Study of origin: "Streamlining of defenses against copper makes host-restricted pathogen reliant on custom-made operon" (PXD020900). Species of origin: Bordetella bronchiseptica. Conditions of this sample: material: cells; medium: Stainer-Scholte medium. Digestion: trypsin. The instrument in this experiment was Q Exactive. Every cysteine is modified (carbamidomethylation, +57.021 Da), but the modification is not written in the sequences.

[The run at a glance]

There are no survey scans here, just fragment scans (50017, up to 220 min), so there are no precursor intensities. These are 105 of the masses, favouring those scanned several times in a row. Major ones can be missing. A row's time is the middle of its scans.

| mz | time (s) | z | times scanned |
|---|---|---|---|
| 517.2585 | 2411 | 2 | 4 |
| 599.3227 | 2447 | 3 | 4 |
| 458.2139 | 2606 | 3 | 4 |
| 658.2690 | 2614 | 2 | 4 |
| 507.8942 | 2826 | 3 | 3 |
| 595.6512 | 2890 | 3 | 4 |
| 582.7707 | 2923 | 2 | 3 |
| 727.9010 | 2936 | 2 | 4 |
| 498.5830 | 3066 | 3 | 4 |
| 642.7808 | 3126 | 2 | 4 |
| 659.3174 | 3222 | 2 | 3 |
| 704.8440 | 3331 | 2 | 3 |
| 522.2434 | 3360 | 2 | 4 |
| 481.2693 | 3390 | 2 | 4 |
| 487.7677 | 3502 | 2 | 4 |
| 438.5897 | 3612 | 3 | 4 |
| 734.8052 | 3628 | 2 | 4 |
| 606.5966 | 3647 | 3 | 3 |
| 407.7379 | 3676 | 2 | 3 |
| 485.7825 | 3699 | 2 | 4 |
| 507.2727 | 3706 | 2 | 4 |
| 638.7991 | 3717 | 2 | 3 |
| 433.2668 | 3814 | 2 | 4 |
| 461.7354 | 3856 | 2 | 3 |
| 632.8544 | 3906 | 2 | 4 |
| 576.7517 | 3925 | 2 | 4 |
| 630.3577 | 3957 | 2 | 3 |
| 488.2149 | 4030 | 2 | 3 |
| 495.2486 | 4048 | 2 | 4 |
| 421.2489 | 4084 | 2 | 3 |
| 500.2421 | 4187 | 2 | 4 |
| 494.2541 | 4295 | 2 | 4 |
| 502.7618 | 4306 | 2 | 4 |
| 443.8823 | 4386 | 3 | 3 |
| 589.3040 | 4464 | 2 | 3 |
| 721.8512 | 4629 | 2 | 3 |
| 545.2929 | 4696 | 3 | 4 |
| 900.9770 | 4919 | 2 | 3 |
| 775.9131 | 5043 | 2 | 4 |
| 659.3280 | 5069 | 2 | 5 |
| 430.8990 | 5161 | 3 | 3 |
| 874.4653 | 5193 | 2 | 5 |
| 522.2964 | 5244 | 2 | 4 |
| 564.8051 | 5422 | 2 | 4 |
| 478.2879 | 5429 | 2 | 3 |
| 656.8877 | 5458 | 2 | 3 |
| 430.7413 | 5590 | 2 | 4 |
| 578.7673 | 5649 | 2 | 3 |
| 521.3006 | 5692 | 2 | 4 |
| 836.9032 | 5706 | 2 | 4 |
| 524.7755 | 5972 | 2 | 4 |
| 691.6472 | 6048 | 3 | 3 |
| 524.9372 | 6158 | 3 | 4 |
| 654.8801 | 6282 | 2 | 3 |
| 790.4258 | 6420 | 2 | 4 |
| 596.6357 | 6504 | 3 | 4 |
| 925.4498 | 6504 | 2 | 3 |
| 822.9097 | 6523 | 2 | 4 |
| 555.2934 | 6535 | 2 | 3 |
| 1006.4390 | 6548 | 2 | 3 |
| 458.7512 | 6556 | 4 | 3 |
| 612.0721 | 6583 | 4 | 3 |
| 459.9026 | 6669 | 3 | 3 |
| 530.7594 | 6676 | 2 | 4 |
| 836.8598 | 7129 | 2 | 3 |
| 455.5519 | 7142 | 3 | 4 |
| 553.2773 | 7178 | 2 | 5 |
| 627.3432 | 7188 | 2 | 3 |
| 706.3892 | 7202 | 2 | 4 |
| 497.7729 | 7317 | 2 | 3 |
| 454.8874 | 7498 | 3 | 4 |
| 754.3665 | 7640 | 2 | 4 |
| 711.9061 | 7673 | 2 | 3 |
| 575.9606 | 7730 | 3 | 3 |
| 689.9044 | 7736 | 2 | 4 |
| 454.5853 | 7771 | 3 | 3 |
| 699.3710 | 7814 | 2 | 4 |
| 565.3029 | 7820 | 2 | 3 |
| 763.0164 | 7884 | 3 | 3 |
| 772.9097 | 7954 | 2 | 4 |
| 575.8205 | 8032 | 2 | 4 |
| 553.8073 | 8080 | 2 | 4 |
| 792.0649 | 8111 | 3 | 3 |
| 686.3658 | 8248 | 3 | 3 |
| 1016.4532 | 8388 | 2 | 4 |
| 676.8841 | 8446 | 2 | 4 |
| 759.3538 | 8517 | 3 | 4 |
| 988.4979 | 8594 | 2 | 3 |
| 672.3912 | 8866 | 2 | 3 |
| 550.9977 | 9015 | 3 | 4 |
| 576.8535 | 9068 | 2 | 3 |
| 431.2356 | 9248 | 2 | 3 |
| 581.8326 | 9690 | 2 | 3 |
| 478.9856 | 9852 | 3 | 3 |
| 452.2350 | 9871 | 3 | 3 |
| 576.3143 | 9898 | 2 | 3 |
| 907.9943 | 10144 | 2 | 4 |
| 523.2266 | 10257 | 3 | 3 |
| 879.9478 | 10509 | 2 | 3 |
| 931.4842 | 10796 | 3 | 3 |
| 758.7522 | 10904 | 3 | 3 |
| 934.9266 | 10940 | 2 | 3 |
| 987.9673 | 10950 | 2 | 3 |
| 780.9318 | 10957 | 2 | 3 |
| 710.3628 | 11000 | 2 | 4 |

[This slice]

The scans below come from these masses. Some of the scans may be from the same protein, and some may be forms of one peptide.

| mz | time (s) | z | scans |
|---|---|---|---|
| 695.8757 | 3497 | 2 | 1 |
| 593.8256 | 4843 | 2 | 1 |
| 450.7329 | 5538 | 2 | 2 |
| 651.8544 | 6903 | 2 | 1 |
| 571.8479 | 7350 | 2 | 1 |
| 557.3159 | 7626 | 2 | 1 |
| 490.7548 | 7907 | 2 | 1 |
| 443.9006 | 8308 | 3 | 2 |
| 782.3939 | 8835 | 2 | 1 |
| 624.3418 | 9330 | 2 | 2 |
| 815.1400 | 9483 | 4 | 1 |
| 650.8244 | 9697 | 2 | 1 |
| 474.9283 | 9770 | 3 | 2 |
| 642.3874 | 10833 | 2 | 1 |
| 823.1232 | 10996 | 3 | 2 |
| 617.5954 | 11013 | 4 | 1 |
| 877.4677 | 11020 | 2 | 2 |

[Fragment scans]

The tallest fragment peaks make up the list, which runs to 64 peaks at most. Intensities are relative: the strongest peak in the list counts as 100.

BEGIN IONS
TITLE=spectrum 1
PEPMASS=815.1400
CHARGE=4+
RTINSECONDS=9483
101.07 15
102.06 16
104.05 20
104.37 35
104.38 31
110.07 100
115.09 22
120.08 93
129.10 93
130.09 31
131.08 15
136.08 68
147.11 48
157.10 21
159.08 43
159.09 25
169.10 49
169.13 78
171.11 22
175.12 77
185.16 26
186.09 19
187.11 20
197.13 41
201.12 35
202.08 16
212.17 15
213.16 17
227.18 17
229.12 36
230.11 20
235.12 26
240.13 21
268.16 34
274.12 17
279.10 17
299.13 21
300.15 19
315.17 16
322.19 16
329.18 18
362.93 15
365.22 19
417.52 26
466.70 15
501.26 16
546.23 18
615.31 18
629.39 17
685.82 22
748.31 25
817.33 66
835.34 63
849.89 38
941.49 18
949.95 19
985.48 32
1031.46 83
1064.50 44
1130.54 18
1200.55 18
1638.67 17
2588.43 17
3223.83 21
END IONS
Hits: {"TYHGSAMSPVVSAASIAAWSDETHVQENRR": 0.90}
Identified fragments:
101.07,immonium Q
102.06,immonium E
104.05,immonium M
110.07,immonium H
136.08,immonium Y
159.09,immonium W
175.12,y1
230.11,int SAA
329.18,int VSAA
466.70,b9(2+)
546.23,b5
685.82,y11(2+)
748.31,b7
817.33,b8-18
835.34,b8
849.89,y14(2+)
949.95,y16(2+)
985.48,y17(2+)
1031.46,b10
1064.50,y19(2+)
1130.54,b11

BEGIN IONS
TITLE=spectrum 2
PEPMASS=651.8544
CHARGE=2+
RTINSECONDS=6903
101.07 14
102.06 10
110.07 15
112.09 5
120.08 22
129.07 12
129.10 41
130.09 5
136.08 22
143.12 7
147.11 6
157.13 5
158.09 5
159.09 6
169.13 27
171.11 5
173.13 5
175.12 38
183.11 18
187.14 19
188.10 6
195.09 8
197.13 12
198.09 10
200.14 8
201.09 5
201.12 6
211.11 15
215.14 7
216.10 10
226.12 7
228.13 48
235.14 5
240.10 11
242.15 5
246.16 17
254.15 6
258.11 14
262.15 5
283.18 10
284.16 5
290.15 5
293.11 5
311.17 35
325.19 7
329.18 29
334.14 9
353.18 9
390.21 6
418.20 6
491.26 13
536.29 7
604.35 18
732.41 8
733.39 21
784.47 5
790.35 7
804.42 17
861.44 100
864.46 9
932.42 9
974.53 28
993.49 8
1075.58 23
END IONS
Hits: {"LNTLGAELTQSR": 0.99}
Identified fragments:
101.07,immonium Q
102.06,immonium E
112.09,immonium R-17
129.07,int GA
143.12,int LG-28
158.09,y1-17
171.11,int LG
175.12,y1
187.14,int TL-28
188.10,int NT-28
197.13,int TL-18
198.09,int NT-18
200.14,a2
201.09,int AE
211.11,b2-17
215.14,int TL
216.10,int NT
228.13,b2
240.10,int GAE-18
242.15,int LGA
258.11,int GAE
262.15,y2
311.17,b3-18
329.18,b3
390.21,y3
491.26,y4
604.35,y5
733.39,y6
804.42,y7
861.44,y8
974.53,y9
1075.58,y10

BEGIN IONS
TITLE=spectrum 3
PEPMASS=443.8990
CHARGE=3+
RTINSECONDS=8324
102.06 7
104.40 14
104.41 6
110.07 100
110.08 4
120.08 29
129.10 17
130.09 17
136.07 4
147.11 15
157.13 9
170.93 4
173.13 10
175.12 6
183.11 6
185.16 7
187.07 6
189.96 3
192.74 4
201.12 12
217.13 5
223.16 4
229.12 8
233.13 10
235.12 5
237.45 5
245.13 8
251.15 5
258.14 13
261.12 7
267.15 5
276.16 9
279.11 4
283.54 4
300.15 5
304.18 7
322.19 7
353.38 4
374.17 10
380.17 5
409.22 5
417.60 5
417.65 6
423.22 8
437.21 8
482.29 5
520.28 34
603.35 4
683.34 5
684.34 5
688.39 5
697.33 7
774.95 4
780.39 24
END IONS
Hits: {"LDALHPYPFEK": 0.99}
Identified fragments:
102.06,immonium E
110.07,immonium H
120.08,immonium F
129.10,y1-18
130.09,y1-17
136.07,immonium Y
147.11,y1
187.07,int DA
201.12,a2
217.13,int PF-28
223.16,int LH-28
229.12,b2
233.13,int PY-28
235.12,int HP
245.13,int PF
251.15,int LH
258.14,y2-18
261.12,int PY
276.16,y2
300.15,b3
322.19,int ALH
374.17,int PFE
423.22,y3
437.21,int DALH
520.28,y4
683.34,y5
780.39,y6

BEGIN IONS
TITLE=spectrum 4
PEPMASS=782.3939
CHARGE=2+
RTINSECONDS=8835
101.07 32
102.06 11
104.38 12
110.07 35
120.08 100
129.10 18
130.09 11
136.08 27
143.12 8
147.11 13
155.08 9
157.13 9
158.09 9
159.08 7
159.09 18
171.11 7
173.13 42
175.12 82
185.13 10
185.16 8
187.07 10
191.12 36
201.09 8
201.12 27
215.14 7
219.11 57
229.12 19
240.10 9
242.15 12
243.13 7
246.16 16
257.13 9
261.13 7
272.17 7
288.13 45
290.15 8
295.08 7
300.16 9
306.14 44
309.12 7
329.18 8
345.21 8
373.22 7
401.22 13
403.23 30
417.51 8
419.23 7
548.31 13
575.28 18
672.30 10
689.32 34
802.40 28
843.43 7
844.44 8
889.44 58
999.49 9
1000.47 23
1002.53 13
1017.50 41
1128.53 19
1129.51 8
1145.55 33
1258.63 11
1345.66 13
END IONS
Hits: {"FASLQQSINGDLDR": 0.99}
Identified fragments:
101.07,immonium Q
120.08,immonium F
158.09,y1-17
159.08,int AS
173.13,int SL-28
175.12,y1
191.12,a2
201.12,int SL
219.11,b2
229.12,int DL
242.15,int LQ
257.13,int QQ
288.13,b3-18
290.15,y2
306.14,b3
329.18,int SLQ
401.22,b4-18
403.23,y3
419.23,b4
575.28,y5
672.30,y6-17
689.32,y6
802.40,y7
889.44,y8
999.49,y9-18
1000.47,y9-17
1017.50,y9
1128.53,y10-17
1145.55,y10
1258.63,y11
1345.66,y12

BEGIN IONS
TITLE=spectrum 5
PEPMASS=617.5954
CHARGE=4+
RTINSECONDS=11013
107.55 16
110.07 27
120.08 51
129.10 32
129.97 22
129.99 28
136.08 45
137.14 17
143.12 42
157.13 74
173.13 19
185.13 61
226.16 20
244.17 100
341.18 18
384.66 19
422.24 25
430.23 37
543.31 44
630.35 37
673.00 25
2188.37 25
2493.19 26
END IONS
Hits: {"ALLADAGKPTHDLPPINLSIGEPK": 0.60}
Identified fragments:
110.07,immonium H
129.10,y1-18
157.13,a2
185.13,b2
226.16,y2-18
244.17,y2
430.23,y4
543.31,y5
630.35,y6

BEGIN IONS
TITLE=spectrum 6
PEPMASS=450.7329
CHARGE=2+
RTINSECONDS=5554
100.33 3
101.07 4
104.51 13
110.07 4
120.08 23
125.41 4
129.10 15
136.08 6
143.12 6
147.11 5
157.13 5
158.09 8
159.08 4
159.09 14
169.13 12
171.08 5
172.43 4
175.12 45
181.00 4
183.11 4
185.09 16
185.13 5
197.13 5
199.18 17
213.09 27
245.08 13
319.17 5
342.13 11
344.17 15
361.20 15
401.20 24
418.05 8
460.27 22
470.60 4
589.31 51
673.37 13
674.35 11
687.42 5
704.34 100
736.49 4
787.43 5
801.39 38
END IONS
Hits: {"VPDEVWR": 0.99}
Identified fragments:
158.09,y1-17
159.09,immonium W
169.13,a2
175.12,y1
185.09,int PD-28
197.13,b2
213.09,int PD
245.08,int DE
342.13,int PDE
344.17,y2-17
361.20,y2
401.20,y6(2+)
460.27,y3
589.31,y4
704.34,y5
801.39,y6

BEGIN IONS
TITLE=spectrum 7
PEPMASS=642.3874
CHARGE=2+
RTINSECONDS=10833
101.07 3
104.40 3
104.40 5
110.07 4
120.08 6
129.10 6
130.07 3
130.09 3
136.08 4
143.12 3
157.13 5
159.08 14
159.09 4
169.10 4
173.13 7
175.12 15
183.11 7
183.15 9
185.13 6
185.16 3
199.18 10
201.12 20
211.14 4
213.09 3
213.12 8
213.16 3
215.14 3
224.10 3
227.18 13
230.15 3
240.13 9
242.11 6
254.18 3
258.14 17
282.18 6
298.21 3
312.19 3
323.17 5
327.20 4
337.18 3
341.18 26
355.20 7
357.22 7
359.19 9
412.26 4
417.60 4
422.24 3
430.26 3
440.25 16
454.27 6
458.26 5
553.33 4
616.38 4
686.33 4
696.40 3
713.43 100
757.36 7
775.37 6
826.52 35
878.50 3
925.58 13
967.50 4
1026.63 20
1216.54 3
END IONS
Hits: {"TGVTVLPGSLLAR": 0.99}
Identified fragments:
157.13,int LA-28
159.08,b2
173.13,int VT-28
175.12,y1
183.11,int VT-18
183.15,int LP-28
185.13,int LA
185.16,int VL-28
199.18,int LL-28
201.12,int VT
211.14,int LP
213.16,int VL
224.10,int PGS-18
227.18,int LL
230.15,a3
240.13,b3-18
242.11,int PGS
258.14,b3
298.21,int LLA
341.18,b4-18
355.20,int LPGS
357.22,y7(2+)
359.19,b4
430.26,a5
440.25,b5-18
458.26,b5
553.33,b6-18
616.38,y6
696.40,y7-17
713.43,y7
826.52,y8
925.58,y9
1026.63,y10

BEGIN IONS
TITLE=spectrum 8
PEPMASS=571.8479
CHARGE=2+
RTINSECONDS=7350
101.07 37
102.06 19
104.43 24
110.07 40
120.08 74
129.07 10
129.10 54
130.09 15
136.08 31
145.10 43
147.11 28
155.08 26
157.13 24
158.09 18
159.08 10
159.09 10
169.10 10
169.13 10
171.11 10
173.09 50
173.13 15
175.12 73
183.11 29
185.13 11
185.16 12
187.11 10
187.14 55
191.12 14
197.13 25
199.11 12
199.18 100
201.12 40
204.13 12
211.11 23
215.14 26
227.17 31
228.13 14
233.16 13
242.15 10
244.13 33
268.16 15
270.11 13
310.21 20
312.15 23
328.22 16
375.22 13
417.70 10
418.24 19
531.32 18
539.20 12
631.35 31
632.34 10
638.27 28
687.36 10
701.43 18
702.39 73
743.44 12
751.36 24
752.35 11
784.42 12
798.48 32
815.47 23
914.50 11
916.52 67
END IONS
Hits: {"LITIASQQLR": 0.99}
Identified fragments:
101.07,immonium Q
158.09,y1-17
175.12,y1
199.18,a2
227.17,b2
310.21,b3-18
328.22,b3
631.35,y5
702.39,y6
815.47,y7
916.52,y8

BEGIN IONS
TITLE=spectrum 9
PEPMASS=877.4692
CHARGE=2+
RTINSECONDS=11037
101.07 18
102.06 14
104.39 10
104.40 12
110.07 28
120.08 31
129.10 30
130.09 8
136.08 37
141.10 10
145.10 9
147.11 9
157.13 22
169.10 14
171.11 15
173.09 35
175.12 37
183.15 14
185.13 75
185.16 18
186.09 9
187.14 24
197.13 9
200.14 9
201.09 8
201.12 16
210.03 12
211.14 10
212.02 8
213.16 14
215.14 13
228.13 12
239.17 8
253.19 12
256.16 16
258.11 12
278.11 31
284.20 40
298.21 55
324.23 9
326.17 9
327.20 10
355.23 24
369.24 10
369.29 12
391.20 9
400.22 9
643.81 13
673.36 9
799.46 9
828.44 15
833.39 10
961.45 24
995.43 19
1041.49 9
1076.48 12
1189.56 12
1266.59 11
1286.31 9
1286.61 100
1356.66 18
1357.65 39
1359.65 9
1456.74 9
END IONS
Hits: {"IALVAPLDQCVQAAER": 0.99}
Identified fragments:
101.07,immonium Q
102.06,immonium E
157.13,a2
175.12,y1
185.13,b2
284.20,int ALV
298.21,b3
326.17,int PLD
355.23,int ALVA
643.81,y11(2+)
673.36,y6
833.39,y7
961.45,y8
1076.48,y9
1189.56,y10
1286.61,y11
1357.65,y12

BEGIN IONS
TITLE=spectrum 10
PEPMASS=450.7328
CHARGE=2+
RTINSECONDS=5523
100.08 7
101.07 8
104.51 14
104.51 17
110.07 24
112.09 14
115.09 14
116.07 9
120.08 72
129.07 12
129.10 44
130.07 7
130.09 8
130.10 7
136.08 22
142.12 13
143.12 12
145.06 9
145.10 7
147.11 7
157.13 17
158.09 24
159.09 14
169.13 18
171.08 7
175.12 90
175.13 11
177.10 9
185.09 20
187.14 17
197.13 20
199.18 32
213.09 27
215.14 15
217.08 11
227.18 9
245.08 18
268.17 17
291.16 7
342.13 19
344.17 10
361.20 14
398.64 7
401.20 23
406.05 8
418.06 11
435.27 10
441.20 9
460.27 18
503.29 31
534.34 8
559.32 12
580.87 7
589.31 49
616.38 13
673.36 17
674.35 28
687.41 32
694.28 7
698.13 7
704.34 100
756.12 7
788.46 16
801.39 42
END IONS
Same precursor as scan 6. Shared peaks include that scan's b2, y1, y2, y3, y4, y5, y6 and y6(2+).
Hits: {"VPDEVWR": 0.99}
Identified fragments:
112.09,immonium R-17
158.09,y1-17
159.09,immonium W
169.13,a2
175.12,y1
197.13,b2
342.13,int PDE
344.17,y2-17
361.20,y2
401.20,y6(2+)
441.20,b4
460.27,y3
589.31,y4
704.34,y5
801.39,y6

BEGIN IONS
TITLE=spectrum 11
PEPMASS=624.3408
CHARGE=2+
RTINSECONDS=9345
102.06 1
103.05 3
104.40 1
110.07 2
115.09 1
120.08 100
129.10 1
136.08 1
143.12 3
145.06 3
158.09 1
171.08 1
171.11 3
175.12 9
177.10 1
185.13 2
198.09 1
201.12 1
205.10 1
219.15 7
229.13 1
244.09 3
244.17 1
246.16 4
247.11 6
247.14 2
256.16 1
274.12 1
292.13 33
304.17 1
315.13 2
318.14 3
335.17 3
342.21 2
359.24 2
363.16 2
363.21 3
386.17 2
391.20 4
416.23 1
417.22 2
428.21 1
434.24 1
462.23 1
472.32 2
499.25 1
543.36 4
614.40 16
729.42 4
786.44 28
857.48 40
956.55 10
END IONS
Hits: {"SGFVAGDAALLAR": 0.99}
Identified fragments:
120.08,immonium F
143.12,int VA-28
145.06,b2
158.09,y1-17
171.11,int VA
175.12,y1
177.10,int GF-28
185.13,int AL
205.10,int GF
219.15,int FV-28
229.13,y2-17
244.09,int AGD
246.16,y2
247.14,int FV
256.16,int AAL
274.12,b3-18
292.13,b3
304.17,int GFV
315.13,int AGDA
342.21,y3-17
359.24,y3
391.20,b4
434.24,a5
462.23,b5
472.32,y4
543.36,y5
614.40,y6
729.42,y7
786.44,y8
857.48,y9
956.55,y10

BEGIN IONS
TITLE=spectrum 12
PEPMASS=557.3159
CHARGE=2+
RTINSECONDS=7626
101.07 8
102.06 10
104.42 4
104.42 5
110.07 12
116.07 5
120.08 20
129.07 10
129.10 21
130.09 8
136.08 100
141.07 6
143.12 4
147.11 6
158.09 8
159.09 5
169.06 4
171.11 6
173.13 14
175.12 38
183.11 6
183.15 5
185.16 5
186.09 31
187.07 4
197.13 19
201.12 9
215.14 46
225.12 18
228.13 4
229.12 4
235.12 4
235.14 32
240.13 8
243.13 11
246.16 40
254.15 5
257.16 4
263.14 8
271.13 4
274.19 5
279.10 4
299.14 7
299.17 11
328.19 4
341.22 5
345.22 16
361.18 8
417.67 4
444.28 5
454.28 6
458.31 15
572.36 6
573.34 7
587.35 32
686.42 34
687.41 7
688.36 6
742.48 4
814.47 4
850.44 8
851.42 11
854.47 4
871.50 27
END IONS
Hits: {"ELGQVEIAVR": 0.99}
Identified fragments:
101.07,immonium Q
102.06,a1
158.09,y1-17
175.12,y1
215.14,a2
225.12,b2-18
243.13,b2
257.16,y2-17
274.19,y2
299.17,int LGQ
345.22,y3
458.31,y4
587.35,y5
686.42,y6
814.47,y7
854.47,y8-17
871.50,y8

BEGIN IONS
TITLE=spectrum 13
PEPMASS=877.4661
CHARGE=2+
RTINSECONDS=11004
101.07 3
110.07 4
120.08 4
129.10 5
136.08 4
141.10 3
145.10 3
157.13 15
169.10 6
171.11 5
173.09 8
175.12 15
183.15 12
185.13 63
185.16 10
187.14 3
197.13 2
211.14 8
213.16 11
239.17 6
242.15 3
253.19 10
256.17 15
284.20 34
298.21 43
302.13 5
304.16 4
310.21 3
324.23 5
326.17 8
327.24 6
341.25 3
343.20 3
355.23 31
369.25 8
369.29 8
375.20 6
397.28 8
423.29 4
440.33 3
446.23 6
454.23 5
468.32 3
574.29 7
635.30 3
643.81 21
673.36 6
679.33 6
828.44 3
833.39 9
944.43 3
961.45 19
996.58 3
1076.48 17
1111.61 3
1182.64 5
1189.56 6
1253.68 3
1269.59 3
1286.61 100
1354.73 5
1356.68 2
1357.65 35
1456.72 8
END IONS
The same precursor as scan 9. The peaks in common include that scan's y6, y7, y8, y9, y10, y11, y11(2+) and y12.
Hits: {"IALVAPLDQCVQAAER": 0.99}
Identified fragments:
101.07,immonium Q
141.10,int AP-28
157.13,a2
169.10,int AP
171.11,int VA
175.12,y1
183.15,int PL-28
185.13,b2
185.16,int LV-28
211.14,int PL
213.16,int LV
284.20,int ALV
298.21,b3
304.16,y2
326.17,int PLD
355.23,int ALVA
369.29,a4
375.20,y3
397.28,b4
446.23,y4
454.23,int PLDQ
468.32,b5
574.29,y5
635.30,y11-17(2+)
643.81,y11(2+)
673.36,y6
679.33,y12(2+)
833.39,y7
944.43,y8-17
961.45,y8
1076.48,y9
1189.56,y10
1269.59,y11-17
1286.61,y11
1357.65,y12
1456.72,y13
Probably mixed in: TAEVTAADAEVLLAQPR, charge 2, m/z 877.97; its peaks: b2 173.09, b3 302.13, y9 996.58, y10 1111.61, y11 1182.64, y12 1253.68, y13 1354.73

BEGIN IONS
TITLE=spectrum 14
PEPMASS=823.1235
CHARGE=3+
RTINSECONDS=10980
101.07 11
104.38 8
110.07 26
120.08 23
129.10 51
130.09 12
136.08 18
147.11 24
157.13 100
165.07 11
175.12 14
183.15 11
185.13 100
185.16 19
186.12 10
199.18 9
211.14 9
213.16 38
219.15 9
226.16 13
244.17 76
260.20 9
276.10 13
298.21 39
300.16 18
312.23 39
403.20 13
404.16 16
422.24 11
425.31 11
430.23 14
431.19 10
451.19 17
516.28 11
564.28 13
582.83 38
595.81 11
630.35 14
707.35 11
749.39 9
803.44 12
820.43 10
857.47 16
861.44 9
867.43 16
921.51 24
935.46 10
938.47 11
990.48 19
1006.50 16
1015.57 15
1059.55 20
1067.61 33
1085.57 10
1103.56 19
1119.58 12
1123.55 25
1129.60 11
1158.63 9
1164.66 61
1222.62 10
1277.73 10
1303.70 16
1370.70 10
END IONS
Hits: {"ALLADAGKPTHDLPPINLSIGEPK": 0.90}
Identified fragments:
110.07,immonium H
129.10,y1-18
130.09,y1-17
147.11,y1
157.13,a2
183.15,int LP-28
185.13,b2
186.12,int GK
211.14,int LP
226.16,y2-18
244.17,y2
298.21,b3
300.16,int LAD
422.24,int PPIN
430.23,y4
451.19,int PTHD
564.28,int PTHDL
582.83,y11(2+)
595.81,b12(2+)
630.35,y6
857.47,y8
921.51,b10-17
1067.61,y10
1164.66,y11
1303.70,b13
Probably mixed in: LVVIVGQAPIM(ox)TAYR, charge 2, m/z 823.97; its peaks: y1 175.12, b2 213.16, b3 312.23, b4 425.31, y7 867.43, y8 938.47, y10 1123.55, y11 1222.62

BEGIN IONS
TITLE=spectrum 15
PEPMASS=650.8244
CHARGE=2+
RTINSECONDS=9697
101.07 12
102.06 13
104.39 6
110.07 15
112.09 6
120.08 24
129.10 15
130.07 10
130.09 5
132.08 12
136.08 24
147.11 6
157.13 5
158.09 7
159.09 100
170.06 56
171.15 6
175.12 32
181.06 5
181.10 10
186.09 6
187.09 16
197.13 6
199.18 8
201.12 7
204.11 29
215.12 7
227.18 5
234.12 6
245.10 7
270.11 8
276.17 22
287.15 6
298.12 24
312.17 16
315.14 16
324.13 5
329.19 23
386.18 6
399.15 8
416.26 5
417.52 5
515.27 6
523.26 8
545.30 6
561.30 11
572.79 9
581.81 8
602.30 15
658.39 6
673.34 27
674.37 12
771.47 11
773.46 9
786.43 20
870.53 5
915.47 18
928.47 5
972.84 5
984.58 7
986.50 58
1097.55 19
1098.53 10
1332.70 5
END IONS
Hits: {"WQAEIASWPGR": 0.99}
Identified fragments:
101.07,immonium Q
102.06,immonium E
112.09,immonium R-17
158.09,y1-17
159.09,immonium W
175.12,y1
215.12,y2-17
287.15,a2
298.12,b2-17
312.17,y3-17
315.14,b2
329.19,y3
386.18,b3
515.27,y4
602.30,y5
673.34,y6
786.43,y7
915.47,y8
986.50,y9
1097.55,y10-17

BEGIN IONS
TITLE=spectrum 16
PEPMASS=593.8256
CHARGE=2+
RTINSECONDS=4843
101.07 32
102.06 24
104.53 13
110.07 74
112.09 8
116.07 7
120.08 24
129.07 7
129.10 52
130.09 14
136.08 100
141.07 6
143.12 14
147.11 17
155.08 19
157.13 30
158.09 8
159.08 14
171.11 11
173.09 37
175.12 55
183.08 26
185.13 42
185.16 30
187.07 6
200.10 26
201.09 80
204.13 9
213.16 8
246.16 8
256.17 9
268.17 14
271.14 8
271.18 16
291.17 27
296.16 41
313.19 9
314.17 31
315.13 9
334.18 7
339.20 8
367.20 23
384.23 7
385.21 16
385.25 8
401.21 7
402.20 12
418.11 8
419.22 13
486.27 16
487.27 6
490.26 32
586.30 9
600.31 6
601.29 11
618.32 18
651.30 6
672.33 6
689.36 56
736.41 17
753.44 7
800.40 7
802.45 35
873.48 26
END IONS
Hits: {"EALALAQAQSGK": 0.99}
Identified fragments:
101.07,immonium Q
102.06,a1
129.10,y1-18
130.09,y1-17
147.11,y1
157.13,int AL-28
173.09,a2
183.08,b2-18
185.13,int AL
200.10,int AQ
201.09,b2
204.13,y2
256.17,int ALA
271.14,int AQA
291.17,y3
296.16,b3-18
313.19,int LAQ
314.17,b3
367.20,b4-18
384.23,int ALAQ
385.21,b4
401.21,y4-18
402.20,y4-17
419.22,y4
490.26,y5
600.31,y6-18
601.29,y6-17
618.32,y6
672.33,y7-17
689.36,y7
802.45,y8
873.48,y9

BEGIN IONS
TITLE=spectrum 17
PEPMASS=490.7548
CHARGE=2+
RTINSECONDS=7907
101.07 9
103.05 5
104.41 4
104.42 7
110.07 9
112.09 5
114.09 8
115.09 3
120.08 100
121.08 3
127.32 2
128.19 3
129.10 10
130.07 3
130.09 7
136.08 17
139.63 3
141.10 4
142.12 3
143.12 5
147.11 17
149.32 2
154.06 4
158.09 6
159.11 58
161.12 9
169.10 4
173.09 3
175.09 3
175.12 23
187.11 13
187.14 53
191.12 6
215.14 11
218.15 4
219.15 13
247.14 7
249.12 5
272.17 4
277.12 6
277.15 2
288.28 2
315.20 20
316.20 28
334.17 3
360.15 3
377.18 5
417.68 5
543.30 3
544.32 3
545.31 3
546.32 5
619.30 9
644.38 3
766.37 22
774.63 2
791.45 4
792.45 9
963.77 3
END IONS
Hits: {"TLFELSDR": 0.95}
Identified fragments:
112.09,immonium R-17
120.08,immonium F
158.09,y1-17
175.12,y1
187.14,a2
215.14,b2
360.15,y3-17
377.18,y3
619.30,y5
766.37,y6

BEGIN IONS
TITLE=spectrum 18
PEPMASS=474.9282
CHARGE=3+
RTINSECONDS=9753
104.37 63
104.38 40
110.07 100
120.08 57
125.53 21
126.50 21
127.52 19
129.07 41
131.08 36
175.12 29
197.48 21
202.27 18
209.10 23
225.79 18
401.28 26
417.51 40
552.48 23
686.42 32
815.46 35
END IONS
Hits: {"AGSALAHELGDLIR": 0.90}
Identified fragments:
110.07,immonium H
129.07,b2
175.12,y1
401.28,y3
686.42,y6
815.46,y7

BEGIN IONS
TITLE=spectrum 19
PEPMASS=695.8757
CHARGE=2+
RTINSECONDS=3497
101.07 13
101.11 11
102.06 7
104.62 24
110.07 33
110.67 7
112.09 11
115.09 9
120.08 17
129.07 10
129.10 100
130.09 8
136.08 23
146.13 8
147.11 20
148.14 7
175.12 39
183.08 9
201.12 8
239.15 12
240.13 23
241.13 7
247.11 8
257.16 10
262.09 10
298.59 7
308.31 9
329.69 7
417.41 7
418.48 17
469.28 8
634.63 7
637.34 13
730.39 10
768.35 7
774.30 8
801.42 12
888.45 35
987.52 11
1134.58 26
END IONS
Hits: {"KQFVSAGQEVAAR": 0.99}
Identified fragments:
101.07,immonium Q
101.11,a1
102.06,immonium E
112.09,immonium R-17
120.08,immonium F
175.12,y1
239.15,b2-18
240.13,b2-17
257.16,b2
730.39,y7
801.42,y8
888.45,y9
987.52,y10
1134.58,y11

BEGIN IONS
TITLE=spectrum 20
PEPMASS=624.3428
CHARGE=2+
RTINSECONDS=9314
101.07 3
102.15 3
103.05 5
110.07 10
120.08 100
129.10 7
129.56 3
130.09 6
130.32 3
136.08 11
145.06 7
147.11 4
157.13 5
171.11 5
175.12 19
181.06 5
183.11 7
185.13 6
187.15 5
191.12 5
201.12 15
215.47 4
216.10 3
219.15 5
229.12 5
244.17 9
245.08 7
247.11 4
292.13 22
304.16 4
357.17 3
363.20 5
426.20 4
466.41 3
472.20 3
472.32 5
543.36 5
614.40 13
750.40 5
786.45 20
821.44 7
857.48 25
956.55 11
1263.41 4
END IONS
Same precursor as scan 11. The peaks in common include that scan's b3, y1, y4, y5, y6, y8, y9 and y10.
Hits: {"SGFVAGDAALLAR": 0.99}
Identified fragments:
120.08,immonium F
145.06,b2
157.13,int AL-28
171.11,int VA
175.12,y1
185.13,int AL
292.13,b3
304.16,int GFV
472.32,y4
543.36,y5
614.40,y6
786.45,y8
857.48,y9
956.55,y10

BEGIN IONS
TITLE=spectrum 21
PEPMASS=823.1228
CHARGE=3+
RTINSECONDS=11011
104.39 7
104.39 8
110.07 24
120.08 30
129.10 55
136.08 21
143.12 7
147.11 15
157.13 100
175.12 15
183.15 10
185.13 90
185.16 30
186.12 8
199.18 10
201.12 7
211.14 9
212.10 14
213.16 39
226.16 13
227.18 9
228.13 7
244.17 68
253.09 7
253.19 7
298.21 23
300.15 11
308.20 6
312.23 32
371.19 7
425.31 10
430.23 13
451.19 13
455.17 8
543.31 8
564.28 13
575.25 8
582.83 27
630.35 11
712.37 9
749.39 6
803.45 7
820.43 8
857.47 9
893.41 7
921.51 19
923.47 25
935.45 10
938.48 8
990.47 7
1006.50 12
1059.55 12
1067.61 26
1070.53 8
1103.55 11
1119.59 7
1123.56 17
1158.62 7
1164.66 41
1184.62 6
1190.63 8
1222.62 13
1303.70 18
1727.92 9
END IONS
The same precursor as scan 14. The peaks in common include scan 14's y1, y2, y4, y6, y8, y10, y11 and y11(2+).
Hits: {"ALLADAGKPTHDLPPINLSIGEPK": 0.99}
Identified fragments:
110.07,immonium H
129.10,y1-18
147.11,y1
157.13,a2
183.15,int LP-28
185.13,b2
186.12,int GK
199.18,int LL-28
201.12,int LS
211.14,int LP
226.16,y2-18
227.18,int LL
228.13,int IN
244.17,y2
253.09,int HD
298.21,b3
300.15,int LAD
308.20,int LPP
371.19,int LADA
430.23,y4
451.19,int PTHD
543.31,y5
564.28,int PTHDL
582.83,y11(2+)
630.35,y6
857.47,y8
921.51,b10-17
1067.61,y10
1164.66,y11
1190.63,b12
1303.70,b13
1727.92,y16

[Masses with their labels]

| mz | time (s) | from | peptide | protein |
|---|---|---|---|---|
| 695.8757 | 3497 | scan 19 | KQFVSAGQEVAAR | Protein HemX (A0ABR4RE87) |
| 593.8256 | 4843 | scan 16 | EALALAQAQSGK | Protein HemX (A0ABR4RE87) |
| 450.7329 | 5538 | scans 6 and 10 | VPDEVWR | dapC |
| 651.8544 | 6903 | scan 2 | LNTLGAELTQSR | Protein HemX (A0ABR4RE87) |
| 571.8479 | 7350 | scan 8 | LITIASQQLR | Protein HemX (A0ABR4RE87) |
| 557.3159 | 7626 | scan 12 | ELGQVEIAVR | Protein HemX (A0ABR4RE87) |
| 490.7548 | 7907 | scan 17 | TLFELSDR | dapC |
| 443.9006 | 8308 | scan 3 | LDALHPYPFEK | dapC |
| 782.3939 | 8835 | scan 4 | FASLQQSINGDLDR | Protein HemX (A0ABR4RE87) |
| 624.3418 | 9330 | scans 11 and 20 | SGFVAGDAALLAR | dapC |
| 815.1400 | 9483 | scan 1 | TYHGSAMSPVVSAASIAAWSDETHVQENRR | dapC |
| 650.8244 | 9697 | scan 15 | WQAEIASWPGR | Protein HemX (A0ABR4RE87) |
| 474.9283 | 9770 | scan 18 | AGSALAHELGDLIR | Protein HemX (A0ABR4RE87) |
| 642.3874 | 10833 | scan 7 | TGVTVLPGSLLAR | dapC |
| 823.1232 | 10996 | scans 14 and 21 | ALLADAGKPTHDLPPINLSIGEPK | dapC |
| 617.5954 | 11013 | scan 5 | ALLADAGKPTHDLPPINLSIGEPK (uncertain) | dapC, if the peptide is right |
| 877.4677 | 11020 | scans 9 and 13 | IALVAPLDQCVQAAER | dapC |

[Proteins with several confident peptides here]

- Scans 1, 3, 6, 7, 9, 10, 11, 13, 14, 17, 20 and 21: 8 peptides of Succinyldiaminopimelate transaminase (dapC, A0ABR4RCL4). These scans cover residues 5-15, 18-41, 159-165, 190-197, 254-266, 272-301, 348-360 and 374-389 of its 398 residues. Scan 5 may belong here too.
- Scans 2, 4, 8, 12, 15, 16, 18 and 19: 8 peptides of Protein HemX (L490_1890, A0ABR4RE87). These scans cover residues 80-104, 109-120, 161-170, 197-210, 278-302 and 376-385 of its 411 residues.